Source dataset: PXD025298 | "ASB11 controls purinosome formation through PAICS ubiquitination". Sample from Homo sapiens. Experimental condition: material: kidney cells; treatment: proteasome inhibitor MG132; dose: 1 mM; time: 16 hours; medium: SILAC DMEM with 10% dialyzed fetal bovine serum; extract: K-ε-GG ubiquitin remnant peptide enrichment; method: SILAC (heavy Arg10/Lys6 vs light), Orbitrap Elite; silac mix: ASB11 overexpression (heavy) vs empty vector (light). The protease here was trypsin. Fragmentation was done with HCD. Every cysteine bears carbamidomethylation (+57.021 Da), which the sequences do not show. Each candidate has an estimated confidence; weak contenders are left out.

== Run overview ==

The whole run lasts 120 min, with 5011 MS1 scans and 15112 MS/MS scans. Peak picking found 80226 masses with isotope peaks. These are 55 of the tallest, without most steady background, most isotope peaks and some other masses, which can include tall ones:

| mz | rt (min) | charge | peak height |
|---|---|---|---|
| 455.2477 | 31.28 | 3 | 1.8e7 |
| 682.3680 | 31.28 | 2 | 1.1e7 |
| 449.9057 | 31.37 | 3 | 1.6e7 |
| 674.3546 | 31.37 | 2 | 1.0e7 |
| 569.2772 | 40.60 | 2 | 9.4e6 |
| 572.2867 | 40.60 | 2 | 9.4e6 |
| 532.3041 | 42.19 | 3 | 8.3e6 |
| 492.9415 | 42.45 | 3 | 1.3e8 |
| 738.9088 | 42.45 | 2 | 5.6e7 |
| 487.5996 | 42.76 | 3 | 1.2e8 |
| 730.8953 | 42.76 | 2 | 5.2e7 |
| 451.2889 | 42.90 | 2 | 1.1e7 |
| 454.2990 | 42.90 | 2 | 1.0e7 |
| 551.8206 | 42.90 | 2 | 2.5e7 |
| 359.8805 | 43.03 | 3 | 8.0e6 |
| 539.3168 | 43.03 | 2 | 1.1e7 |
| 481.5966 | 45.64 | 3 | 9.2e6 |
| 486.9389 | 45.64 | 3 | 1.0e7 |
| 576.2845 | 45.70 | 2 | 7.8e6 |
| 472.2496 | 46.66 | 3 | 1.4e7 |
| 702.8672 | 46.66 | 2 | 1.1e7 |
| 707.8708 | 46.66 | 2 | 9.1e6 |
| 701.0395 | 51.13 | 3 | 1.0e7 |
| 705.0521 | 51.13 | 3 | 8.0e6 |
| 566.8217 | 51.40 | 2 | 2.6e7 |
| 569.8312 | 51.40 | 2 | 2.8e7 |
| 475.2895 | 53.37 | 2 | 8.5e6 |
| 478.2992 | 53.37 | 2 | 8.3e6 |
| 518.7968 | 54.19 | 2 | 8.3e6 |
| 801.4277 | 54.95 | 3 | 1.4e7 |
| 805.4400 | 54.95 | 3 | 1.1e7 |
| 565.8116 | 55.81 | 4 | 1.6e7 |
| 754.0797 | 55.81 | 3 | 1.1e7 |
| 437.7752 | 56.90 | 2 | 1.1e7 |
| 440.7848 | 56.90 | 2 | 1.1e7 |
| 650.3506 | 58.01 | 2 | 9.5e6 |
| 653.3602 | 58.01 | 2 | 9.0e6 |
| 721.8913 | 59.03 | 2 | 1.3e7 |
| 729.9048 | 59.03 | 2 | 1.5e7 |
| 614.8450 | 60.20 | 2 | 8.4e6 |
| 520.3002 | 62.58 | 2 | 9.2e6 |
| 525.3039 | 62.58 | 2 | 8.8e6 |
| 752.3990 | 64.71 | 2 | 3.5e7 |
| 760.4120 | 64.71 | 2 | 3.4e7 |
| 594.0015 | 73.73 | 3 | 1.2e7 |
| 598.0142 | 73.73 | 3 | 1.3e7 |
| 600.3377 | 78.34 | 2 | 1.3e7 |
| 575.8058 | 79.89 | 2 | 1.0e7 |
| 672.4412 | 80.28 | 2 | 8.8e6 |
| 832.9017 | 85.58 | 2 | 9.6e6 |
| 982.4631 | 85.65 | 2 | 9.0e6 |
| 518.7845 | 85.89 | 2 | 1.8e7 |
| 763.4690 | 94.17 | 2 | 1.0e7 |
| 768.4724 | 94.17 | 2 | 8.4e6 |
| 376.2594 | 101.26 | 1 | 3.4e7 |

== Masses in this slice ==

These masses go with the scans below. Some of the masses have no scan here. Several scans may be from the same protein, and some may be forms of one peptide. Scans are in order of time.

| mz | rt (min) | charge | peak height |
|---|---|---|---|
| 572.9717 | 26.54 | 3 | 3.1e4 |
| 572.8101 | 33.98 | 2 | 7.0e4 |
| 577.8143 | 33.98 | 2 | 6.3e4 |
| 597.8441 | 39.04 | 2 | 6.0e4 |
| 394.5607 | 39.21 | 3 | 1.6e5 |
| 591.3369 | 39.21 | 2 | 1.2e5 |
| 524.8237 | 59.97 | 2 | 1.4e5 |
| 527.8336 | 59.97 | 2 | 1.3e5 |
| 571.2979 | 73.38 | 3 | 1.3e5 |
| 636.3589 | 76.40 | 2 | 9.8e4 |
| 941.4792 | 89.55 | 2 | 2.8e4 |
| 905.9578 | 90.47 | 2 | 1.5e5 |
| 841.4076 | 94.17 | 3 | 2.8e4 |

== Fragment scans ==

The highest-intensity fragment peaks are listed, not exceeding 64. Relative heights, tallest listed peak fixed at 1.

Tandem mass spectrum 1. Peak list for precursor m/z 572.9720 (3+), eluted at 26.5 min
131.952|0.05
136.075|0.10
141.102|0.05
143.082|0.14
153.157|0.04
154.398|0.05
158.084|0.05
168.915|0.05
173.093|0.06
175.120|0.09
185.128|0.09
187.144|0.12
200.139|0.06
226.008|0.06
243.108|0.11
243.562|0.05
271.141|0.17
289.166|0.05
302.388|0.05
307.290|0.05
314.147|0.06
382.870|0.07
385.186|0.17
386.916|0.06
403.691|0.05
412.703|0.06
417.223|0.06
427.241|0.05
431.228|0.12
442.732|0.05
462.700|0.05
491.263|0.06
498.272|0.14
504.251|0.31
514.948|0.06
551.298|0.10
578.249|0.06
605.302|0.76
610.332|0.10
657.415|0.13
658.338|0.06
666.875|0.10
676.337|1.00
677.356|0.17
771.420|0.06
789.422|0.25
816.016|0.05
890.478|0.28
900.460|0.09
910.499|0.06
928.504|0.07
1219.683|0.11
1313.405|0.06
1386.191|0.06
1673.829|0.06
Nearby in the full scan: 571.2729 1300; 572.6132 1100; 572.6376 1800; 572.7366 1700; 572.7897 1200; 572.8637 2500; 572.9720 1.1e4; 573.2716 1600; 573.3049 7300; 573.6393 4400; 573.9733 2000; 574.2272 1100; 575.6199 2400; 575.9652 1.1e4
Peptide call: AAQNISK(+114.04)TIATSQNR
Probability: 0.99
Protein: Prohibitin-2 (PHB2, Q99623)
Marked peaks: {"676.337": "y(6)", "605.302": "y(5)", "504.251": "y(4)", "890.478": "y(8)", "789.422": "y(7)", "385.186": "b(4)", "271.141": "b(3)", "143.082": "b(2)", "498.272": "b(5)", "431.228": "int. SK(+114.04)T", "1219.683": "y(10)", "243.108": "int. QN", "610.332": "y(10)++", "666.875": "y(11)++", "175.120": "y(1)", "185.128": "int. IA", "928.504": "b(8)", "417.223": "y(3)", "910.499": "b(8)-H2O", "314.147": "int. AQN", "771.420": "y(7)-H2O", "658.338": "y(6)-H2O", "173.093": "int. AT", "289.166": "y(2)"}

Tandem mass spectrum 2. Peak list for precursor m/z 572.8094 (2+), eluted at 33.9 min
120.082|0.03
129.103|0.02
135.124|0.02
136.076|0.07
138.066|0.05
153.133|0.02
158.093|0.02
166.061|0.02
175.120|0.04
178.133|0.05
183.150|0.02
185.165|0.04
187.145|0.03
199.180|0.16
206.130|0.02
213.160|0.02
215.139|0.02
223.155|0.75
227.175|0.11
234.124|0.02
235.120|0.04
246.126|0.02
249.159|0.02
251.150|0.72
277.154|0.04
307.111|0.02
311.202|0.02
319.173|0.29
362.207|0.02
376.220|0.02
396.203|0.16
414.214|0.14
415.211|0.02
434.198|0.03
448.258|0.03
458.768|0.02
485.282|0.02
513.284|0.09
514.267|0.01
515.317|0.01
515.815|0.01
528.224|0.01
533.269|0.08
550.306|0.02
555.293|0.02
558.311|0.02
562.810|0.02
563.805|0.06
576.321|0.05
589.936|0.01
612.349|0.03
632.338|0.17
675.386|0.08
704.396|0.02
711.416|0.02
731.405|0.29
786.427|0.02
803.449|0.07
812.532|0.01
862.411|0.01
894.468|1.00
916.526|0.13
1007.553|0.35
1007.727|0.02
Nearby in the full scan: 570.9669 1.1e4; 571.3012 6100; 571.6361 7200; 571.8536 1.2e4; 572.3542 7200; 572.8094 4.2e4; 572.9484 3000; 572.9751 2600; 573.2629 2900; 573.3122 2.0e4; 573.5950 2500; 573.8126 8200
Peptide call: HLYVVVDGSR
Probability: 0.99
Protein: General transcription factor IIH subunit 2-like protein (GTF2H2C, Q6P1K8) (or a close relative)
Marked peaks: {"894.468": "y(8)", "223.155": "a(2)", "251.150": "b(2)", "1007.553": "y(9)", "731.405": "y(7)", "319.173": "y(3)", "632.338": "y(6)", "396.203": "b(3)-H2O", "414.214": "b(3)", "513.284": "b(4)", "533.269": "y(5)", "136.076": "imm. Y", "563.805": "prec-H2O++", "175.120": "y(1)", "277.154": "int. LY", "612.349": "b(5)", "434.198": "y(4)", "485.282": "a(4)", "362.207": "int. YVV", "376.220": "int. LYV", "415.211": "b(3) isotope", "711.416": "b(6)", "158.093": "y(1)-NH3", "249.159": "int. LY-CO"}

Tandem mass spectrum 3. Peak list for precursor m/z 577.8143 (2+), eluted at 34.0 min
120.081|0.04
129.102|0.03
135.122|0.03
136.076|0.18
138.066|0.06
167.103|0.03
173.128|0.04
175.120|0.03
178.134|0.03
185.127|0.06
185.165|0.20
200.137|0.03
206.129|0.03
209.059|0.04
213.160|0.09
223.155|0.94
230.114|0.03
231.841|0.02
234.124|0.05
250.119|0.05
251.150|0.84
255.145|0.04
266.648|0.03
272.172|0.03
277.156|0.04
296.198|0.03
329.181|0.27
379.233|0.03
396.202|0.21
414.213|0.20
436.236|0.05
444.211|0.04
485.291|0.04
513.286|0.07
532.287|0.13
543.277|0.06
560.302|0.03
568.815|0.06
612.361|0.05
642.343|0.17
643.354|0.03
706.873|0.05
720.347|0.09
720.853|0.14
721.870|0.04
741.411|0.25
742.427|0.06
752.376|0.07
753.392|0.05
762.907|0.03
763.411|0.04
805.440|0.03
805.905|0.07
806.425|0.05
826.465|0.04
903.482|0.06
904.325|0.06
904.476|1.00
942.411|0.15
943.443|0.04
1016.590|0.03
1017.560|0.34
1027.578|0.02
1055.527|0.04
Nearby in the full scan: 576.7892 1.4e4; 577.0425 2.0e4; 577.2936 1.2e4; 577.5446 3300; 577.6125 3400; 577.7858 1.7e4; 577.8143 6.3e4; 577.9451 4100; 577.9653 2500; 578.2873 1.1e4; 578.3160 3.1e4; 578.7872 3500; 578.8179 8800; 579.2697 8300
Against scan 2, this peptide measures about 10.01 Da heavier. The peaks in common include scan 2's b(2), b(3) and b(4). Shifted by that mass: that scan's y(1) to 185.127, y(3) to 329.181, y(4) to 444.211, y(5) to 543.277, y(6) to 642.343.
Peptide call: HLYVVVDGSR(+10.01)
Probability: 0.99
Protein: General transcription factor IIH subunit 2-like protein (GTF2H2C, Q6P1K8) (or a close relative)
Marked peaks: {"904.476": "y(8)", "223.155": "a(2)", "251.150": "b(2)", "1017.560": "y(9)", "329.181": "y(3)", "741.411": "y(7)", "396.202": "b(3)-H2O", "414.213": "b(3)", "136.076": "imm. Y", "642.343": "y(6)", "513.286": "b(4)", "185.127": "y(1)", "543.277": "y(5)", "568.815": "prec-H2O++", "485.291": "a(4)", "444.211": "y(4)", "277.156": "int. LY", "643.354": "y(6) isotope"}

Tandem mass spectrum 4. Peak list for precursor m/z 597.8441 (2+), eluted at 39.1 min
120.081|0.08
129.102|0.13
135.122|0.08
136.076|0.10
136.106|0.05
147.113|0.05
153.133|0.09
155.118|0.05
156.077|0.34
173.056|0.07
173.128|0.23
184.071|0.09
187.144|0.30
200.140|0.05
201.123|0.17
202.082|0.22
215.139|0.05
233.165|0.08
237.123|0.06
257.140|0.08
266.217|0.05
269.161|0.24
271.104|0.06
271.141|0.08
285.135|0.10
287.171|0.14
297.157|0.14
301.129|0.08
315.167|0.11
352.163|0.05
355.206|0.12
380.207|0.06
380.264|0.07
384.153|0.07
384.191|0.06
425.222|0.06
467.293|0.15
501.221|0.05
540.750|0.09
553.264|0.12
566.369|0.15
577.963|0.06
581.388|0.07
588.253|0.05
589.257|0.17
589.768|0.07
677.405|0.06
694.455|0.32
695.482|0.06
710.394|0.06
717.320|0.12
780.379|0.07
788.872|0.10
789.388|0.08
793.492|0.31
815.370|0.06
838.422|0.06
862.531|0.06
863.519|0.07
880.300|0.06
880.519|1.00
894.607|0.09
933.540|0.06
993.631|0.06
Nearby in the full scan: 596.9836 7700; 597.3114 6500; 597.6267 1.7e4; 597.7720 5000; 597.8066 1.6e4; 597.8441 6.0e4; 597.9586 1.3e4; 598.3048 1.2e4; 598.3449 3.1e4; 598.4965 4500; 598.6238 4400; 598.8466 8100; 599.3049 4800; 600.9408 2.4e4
Peptide call: GGSISVQVNSIK(+6.02)
Probability: 0.99
Protein: Nucleolar and coiled-body phosphoprotein 1 (NOLC1, Q14978)
Marked peaks: {"880.519": "y(8)", "793.492": "y(7)", "202.082": "b(3)", "566.369": "y(5)", "467.293": "y(4)", "287.171": "a(4)", "297.157": "b(4)-H2O", "315.167": "b(4)", "153.133": "y(1)", "184.071": "b(3)-H2O", "135.122": "y(1)-H2O", "384.191": "b(5)-H2O", "710.394": "b(8)-H2O", "136.106": "y(1)-NH3", "266.217": "y(2)"}

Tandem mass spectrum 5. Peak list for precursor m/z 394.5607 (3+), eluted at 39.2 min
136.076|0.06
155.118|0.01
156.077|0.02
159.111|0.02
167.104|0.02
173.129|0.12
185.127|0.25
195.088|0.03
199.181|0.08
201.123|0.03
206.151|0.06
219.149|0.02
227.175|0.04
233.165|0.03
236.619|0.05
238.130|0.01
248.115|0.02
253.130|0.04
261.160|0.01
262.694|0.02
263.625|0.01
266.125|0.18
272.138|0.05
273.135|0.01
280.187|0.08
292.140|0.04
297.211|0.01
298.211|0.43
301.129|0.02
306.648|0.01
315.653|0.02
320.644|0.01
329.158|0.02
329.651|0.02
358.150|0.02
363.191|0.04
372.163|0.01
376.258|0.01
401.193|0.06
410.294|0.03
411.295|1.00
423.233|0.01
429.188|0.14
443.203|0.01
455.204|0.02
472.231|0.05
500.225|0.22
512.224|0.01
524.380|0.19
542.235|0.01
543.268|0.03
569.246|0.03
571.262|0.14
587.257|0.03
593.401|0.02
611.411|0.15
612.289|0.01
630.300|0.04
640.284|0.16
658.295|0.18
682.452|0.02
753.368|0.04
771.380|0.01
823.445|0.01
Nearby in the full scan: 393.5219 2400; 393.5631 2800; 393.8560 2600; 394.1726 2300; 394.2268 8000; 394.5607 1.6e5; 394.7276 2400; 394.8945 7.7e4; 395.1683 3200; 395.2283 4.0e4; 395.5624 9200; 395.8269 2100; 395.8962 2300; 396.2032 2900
Peptide call: AGHYAASIIIR(+10.01)
Probability: 0.99
Protein: Adenosine kinase (ADK, P55263)
Marked peaks: {"411.295": "y(3)", "298.211": "y(2)", "185.127": "y(1)", "500.225": "b(5)", "524.380": "y(4)", "658.295": "b(7)", "266.125": "b(3)", "640.284": "b(7)-H2O", "611.411": "y(5)", "571.262": "b(6)", "429.188": "b(4)", "173.129": "int. SI-CO", "199.181": "int. II-CO", "401.193": "a(4)", "136.076": "imm. Y", "206.151": "y(3)++", "472.231": "a(5)", "630.300": "a(7)", "227.175": "int. II", "753.368": "b(8)-H2O", "543.268": "a(6)", "195.088": "int. GH", "201.123": "int. SI", "301.129": "int. HY", "262.694": "y(4)++", "358.150": "int. GHY", "593.401": "y(5)-H2O", "329.651": "b(7)++", "682.452": "y(6)", "248.115": "b(3)-H2O", "238.130": "a(3)", "320.644": "b(7)-H2O++", "771.380": "b(8)", "443.203": "int. HYAA", "372.163": "int. HYA", "273.135": "int. HY-CO"}

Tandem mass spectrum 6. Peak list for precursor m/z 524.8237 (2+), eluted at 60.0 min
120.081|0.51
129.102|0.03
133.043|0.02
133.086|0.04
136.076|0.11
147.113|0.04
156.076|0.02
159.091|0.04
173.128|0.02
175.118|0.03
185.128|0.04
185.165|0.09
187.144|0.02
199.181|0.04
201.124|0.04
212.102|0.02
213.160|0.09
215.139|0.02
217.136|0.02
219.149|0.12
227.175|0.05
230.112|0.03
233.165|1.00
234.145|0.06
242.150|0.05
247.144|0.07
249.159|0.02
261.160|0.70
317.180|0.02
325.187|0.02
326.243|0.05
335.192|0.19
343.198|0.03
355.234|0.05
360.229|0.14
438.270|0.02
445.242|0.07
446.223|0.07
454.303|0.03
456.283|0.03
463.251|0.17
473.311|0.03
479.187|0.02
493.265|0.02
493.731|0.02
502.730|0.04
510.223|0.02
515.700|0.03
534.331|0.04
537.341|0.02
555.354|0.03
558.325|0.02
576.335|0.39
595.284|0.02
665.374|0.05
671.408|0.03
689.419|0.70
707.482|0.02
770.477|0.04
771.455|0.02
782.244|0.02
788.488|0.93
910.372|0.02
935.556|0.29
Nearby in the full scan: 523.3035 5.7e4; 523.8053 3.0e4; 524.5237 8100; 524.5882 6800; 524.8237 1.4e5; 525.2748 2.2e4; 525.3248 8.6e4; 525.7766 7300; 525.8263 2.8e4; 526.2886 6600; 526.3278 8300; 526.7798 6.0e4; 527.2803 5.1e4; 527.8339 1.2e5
Peptide call: LFVLLQTSK
Probability: 0.99
Protein: Ubiquitin carboxyl-terminal hydrolase 47 (USP47, Q96K76)
Marked peaks: {"233.165": "a(2)", "788.488": "y(7)", "261.160": "b(2)", "689.419": "y(6)", "120.081": "imm. F", "576.335": "y(5)", "935.556": "y(8)", "335.192": "y(3)", "463.251": "y(4)", "360.229": "b(3)", "219.149": "int. FV-CO", "213.160": "int. VL", "185.165": "int. VL-CO", "446.223": "y(4)-NH3", "445.242": "y(4)-H2O", "247.144": "int. FV", "234.145": "y(2)", "242.150": "int. LQ", "227.175": "int. LL", "355.234": "int. LLQ", "326.243": "int. VLL", "770.477": "y(7)-H2O", "147.113": "y(1)", "199.181": "int. LL-CO", "473.311": "b(4)", "456.283": "int. LLQT", "343.198": "int. LQT", "454.303": "int. VLLQ", "671.408": "y(6)-H2O", "230.112": "int. QT", "129.102": "y(1)-H2O", "558.325": "y(5)-H2O", "771.455": "y(7)-NH3", "325.187": "int. LQT-H2O", "212.102": "int. QT-H2O", "317.180": "y(3)-H2O"}

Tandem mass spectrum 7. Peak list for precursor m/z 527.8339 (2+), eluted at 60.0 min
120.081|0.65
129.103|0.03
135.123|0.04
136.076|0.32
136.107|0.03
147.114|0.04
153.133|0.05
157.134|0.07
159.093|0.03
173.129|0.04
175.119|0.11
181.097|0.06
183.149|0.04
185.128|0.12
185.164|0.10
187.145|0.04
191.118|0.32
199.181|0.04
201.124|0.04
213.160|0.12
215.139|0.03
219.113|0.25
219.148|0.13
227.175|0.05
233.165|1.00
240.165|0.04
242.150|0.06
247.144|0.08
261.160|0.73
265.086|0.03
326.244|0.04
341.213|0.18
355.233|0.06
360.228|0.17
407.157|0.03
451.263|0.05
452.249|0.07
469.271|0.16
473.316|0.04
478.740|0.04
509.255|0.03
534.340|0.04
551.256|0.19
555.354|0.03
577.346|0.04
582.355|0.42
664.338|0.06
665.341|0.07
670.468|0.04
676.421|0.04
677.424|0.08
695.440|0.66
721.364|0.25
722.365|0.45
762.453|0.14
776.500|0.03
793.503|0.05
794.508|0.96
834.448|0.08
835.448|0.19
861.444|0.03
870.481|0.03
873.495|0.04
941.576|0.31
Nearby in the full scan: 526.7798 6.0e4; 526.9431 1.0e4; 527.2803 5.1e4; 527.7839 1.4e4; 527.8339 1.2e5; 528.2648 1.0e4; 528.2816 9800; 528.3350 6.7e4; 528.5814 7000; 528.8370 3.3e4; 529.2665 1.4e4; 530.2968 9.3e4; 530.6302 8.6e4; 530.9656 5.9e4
Against scan 6, the neutral mass is about 6.02 Da heavier. Shared peaks include scan 6's b(2), b(3) and b(4). Shifted by that mass: that scan's y(1) to 153.133, y(2) to 240.165, y(3) to 341.213, y(4) to 469.271, y(5) to 582.355.
Peptide call: LFVLLQTSK(+6.02)
Probability: 0.99
Protein: Ubiquitin carboxyl-terminal hydrolase 47 (USP47, Q96K76)
Marked peaks: {"233.165": "a(2)", "794.508": "y(7)", "261.160": "b(2)", "695.440": "y(6)", "120.081": "imm. F", "582.355": "y(5)", "941.576": "y(8)", "341.213": "y(3)", "360.228": "b(3)", "469.271": "y(4)", "219.148": "int. FV-CO", "213.160": "int. VL", "185.164": "int. VL-CO", "247.144": "int. FV", "677.424": "y(6)-H2O", "452.249": "y(4)-NH3", "355.233": "int. LLQ", "242.150": "int. LQ", "451.263": "y(4)-H2O", "227.175": "int. LL", "153.133": "y(1)", "199.181": "int. LL-CO", "326.244": "int. VLL", "473.316": "b(4)", "135.123": "y(1)-H2O", "240.165": "y(2)", "776.500": "y(7)-H2O", "136.107": "y(1)-NH3"}

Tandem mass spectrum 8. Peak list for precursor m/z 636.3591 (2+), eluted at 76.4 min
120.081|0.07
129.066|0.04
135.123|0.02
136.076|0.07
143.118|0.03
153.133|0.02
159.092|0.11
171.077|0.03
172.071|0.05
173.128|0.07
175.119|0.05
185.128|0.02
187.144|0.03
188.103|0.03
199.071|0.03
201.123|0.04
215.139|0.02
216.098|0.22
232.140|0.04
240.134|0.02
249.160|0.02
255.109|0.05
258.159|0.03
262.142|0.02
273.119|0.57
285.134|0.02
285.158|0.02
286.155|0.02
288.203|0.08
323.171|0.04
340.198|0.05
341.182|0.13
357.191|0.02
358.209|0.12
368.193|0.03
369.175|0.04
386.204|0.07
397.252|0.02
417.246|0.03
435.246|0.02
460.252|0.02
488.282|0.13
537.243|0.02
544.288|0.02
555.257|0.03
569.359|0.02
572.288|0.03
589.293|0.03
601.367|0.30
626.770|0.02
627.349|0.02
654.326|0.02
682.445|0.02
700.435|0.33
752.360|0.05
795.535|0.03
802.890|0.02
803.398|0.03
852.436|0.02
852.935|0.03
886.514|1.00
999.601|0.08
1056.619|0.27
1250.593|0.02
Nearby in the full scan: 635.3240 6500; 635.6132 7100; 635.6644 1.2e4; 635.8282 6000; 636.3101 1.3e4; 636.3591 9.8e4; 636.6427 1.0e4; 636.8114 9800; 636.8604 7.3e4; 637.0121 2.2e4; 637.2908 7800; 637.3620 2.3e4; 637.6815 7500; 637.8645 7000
Peptide call: TNGIWVLAELR
Probability: 0.99
Protein: AP-1 complex subunit beta-1 (AP1B1, Q10567)
Marked peaks: {"886.514": "y(7)", "273.119": "b(3)", "700.435": "y(6)", "601.367": "y(5)", "1056.619": "y(9)", "216.098": "b(2)", "488.282": "y(4)", "358.209": "a(4)", "159.092": "imm. W", "288.203": "y(2)", "999.601": "y(8)", "386.204": "b(4)", "255.109": "b(3)-H2O", "172.071": "int. NG", "175.119": "y(1)", "369.175": "b(4)-NH3", "199.071": "b(2)-NH3", "572.288": "b(5)", "555.257": "b(5)-NH3", "258.159": "int. WV-CO", "188.103": "a(2)", "417.246": "y(3)", "368.193": "b(4)-H2O", "285.158": "int. NGI", "357.191": "int. GIW", "627.349": "prec-H2O++", "286.155": "int. WV", "185.128": "int. LA", "544.288": "a(5)", "435.246": "y(7)-NH3++", "654.326": "b(6)-NH3"}

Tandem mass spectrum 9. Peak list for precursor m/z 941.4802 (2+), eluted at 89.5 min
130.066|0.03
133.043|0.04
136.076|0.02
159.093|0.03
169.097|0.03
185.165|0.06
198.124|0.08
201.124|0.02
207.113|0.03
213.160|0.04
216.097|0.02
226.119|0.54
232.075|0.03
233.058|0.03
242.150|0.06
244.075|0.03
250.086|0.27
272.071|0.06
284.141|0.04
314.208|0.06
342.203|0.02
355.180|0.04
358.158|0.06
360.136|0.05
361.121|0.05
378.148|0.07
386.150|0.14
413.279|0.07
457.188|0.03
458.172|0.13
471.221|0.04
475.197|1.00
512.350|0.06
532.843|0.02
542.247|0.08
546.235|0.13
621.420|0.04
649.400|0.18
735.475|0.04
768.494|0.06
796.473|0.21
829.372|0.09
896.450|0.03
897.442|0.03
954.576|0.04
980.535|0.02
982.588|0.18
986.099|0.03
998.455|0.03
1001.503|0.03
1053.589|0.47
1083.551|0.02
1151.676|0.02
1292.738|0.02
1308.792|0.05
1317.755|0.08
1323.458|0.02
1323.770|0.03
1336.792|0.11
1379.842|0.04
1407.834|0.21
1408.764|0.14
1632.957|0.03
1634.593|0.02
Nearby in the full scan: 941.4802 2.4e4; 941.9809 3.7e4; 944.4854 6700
Peptide call: SLLVVHFWAPWAPQCA
Probability: 0.99
Protein: Glutaredoxin-3 (GLRX3, O76003)
Marked peaks: {"475.197": "y(4)", "226.119": "int. PQ", "1053.589": "b(9)", "250.086": "y(2)", "796.473": "b(7)", "649.400": "b(6)", "386.150": "int. PQC", "458.172": "y(4)-NH3", "546.235": "y(5)", "829.372": "y(7)", "542.247": "int. HFWA", "198.124": "int. PQ-CO", "378.148": "y(3)", "413.279": "b(4)", "512.350": "b(5)", "185.165": "int. LV-CO", "314.208": "b(3)", "361.121": "y(3)-NH3", "360.136": "y(3)-H2O", "284.141": "int. PW", "133.043": "imm. C(cam)", "213.160": "int. LV", "355.180": "int. WAP", "471.221": "int. HFW", "169.097": "int. AP", "232.075": "y(2)-H2O", "457.188": "y(4)-H2O", "159.093": "imm. W", "201.124": "b(2)"}

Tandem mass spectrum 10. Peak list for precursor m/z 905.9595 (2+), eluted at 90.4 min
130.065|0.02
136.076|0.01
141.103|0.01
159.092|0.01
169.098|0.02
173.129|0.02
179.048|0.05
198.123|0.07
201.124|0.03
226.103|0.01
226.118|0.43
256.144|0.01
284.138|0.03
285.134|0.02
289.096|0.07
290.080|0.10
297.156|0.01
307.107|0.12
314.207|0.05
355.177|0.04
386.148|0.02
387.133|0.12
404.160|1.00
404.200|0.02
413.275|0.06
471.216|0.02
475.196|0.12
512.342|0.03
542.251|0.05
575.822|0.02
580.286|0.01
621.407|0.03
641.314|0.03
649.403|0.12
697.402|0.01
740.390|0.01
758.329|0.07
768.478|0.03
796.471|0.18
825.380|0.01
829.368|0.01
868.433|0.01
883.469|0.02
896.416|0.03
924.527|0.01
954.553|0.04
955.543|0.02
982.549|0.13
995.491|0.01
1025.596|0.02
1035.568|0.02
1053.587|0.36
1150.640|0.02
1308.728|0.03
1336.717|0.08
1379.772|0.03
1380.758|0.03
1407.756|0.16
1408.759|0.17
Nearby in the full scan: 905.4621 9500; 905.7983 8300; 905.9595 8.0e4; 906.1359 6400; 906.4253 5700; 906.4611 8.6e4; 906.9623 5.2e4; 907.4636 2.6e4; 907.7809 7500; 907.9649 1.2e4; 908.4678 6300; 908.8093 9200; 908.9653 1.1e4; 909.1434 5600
Compared with scan 9, this peptide measures about 71.04 Da lighter. Recurring here: scan 9's b(2), b(3), b(4), b(5), b(6), b(7) and b(9). Moved by the same mass: scan 9's y(2) to 179.048 (y(1) here), y(3) to 307.107 (y(2) here), y(4) to 404.160 (y(3) here), y(5) to 475.196 (y(4) here), y(7) to 758.329 (y(6) here).
Peptide call: SLLVVHFWAPWAPQC
Probability: 0.99
Protein: Glutaredoxin-3 (GLRX3, O76003)
Marked peaks: {"404.160": "y(3)", "226.118": "int. PQ", "1053.587": "b(9)", "796.471": "b(7)", "1408.759": "b(12) isotope", "1407.756": "b(12)", "982.549": "b(8)", "387.133": "y(3)-NH3", "307.107": "y(2)", "475.196": "y(4)", "649.403": "b(6)", "290.080": "y(2)-NH3", "1336.717": "b(11)", "198.123": "int. PQ-CO", "289.096": "y(2)-H2O", "758.329": "y(6)", "413.275": "b(4)", "179.048": "y(1)", "314.207": "b(3)", "542.251": "int. HFWA", "355.177": "int. WAP", "954.553": "a(8)", "512.342": "b(5)", "621.407": "a(6)", "768.478": "a(7)", "284.138": "int. PW", "201.124": "b(2)", "1380.758": "a(12) isotope", "1308.728": "a(11)", "1379.772": "a(12)", "471.216": "int. HFW", "955.543": "a(8) isotope", "1150.640": "b(10)", "173.129": "a(2)", "575.822": "b(10)++", "1025.596": "a(9)", "285.134": "int. HF", "169.098": "int. AP", "1035.568": "b(9)-H2O", "386.148": "y(3)-H2O", "829.368": "y(7)", "256.144": "int. PW-CO", "580.286": "int. PWAPQ", "297.156": "int. APQ", "159.092": "imm. W", "141.103": "int. AP-CO"}

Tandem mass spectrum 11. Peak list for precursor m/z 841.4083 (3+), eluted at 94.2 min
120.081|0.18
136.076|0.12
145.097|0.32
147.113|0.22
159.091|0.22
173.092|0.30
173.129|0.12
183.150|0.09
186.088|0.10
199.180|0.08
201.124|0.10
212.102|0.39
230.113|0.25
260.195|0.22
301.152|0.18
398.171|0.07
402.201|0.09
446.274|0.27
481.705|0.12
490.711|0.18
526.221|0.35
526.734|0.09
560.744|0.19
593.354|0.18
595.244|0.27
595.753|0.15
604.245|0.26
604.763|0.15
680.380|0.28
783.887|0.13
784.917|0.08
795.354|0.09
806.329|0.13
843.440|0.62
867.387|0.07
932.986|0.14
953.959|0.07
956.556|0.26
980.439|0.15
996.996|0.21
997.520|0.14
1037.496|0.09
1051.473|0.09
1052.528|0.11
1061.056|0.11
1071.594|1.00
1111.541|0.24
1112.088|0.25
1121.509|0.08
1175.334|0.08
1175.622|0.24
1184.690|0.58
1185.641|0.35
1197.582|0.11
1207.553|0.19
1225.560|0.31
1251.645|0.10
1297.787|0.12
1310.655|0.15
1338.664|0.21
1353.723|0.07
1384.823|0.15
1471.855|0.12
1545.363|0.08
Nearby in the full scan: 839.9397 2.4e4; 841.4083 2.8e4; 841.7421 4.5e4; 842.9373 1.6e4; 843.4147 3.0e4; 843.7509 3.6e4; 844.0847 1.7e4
Peptide call: ATGATQQDANASSLLDIYSFWLK and a sodium ion in place of a proton (+21.982 Da), position not fixed by the fragments
Probability: 0.90
Protein: Nucleolar and coiled-body phosphoprotein 1 (NOLC1, Q14978)
Marked peaks: {"1071.594": "y(8)", "843.440": "y(6)", "1184.690": "y(9)", "212.102": "b(3)-H2O", "145.097": "a(2)", "1225.560": "b(13)", "173.092": "b(2)", "680.380": "y(5)", "446.274": "y(3)", "956.556": "y(7)", "230.113": "b(3)", "1175.622": "y(21)++", "1111.541": "y(19)++", "260.195": "y(2)", "147.113": "y(1)", "159.091": "imm. W", "996.996": "y(17)++", "593.354": "y(4)", "120.081": "imm. F", "301.152": "b(4)", "980.439": "b(10)", "932.986": "y(16)++", "173.129": "int. SL-CO", "136.076": "imm. Y", "1061.056": "y(18)++", "1052.528": "y(18)-NH3++", "201.124": "int. SL", "186.088": "int. AN", "402.201": "b(5)", "1051.473": "b(11)", "795.354": "b(8)", "398.171": "int. YSF"}

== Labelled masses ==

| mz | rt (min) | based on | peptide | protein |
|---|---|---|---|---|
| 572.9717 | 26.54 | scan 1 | AAQNISK(+114.04)TIATSQNR | PHB2 |
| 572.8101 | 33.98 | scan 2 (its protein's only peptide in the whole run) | HLYVVVDGSR | GTF2H2C (or a close relative) (rests on one peptide) |
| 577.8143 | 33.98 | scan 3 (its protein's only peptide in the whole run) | HLYVVVDGSR(+10.01) | GTF2H2C (or a close relative) (rests on one peptide) |
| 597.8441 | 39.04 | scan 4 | GGSISVQVNSIK(+6.02) | NOLC1 |
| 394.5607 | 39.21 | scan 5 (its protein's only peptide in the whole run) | AGHYAASIIIR(+10.01) | ADK (rests on one peptide) |
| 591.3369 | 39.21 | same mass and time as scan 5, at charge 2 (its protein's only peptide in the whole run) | AGHYAASIIIR(+10.01) | ADK (rests on one peptide) |
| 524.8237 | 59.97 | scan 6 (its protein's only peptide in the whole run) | LFVLLQTSK | USP47 (rests on one peptide) |
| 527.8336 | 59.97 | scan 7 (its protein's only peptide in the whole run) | LFVLLQTSK(+6.02) | USP47 (rests on one peptide) |
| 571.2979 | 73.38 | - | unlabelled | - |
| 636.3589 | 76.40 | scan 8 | TNGIWVLAELR | AP1B1 |
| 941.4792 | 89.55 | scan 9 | SLLVVHFWAPWAPQCA | GLRX3 |
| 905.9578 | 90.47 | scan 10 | SLLVVHFWAPWAPQC | GLRX3 |
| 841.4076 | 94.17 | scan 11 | ATGATQQDANASSLLDIYSFWLK and a sodium ion in place of a proton (+21.982 Da), position not fixed by the fragments | NOLC1 |

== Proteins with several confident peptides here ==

- Scans 4 and 11: 2 peptides of Nucleolar and coiled-body phosphoprotein 1 (NOLC1, Q14978). These scans cover residues 37-59 and 684-695 of its 699 residues.
- Scans 9 and 10: 2 peptides of Glutaredoxin-3 (GLRX3, O76003). These scans cover residues 32-47 of its 335 residues.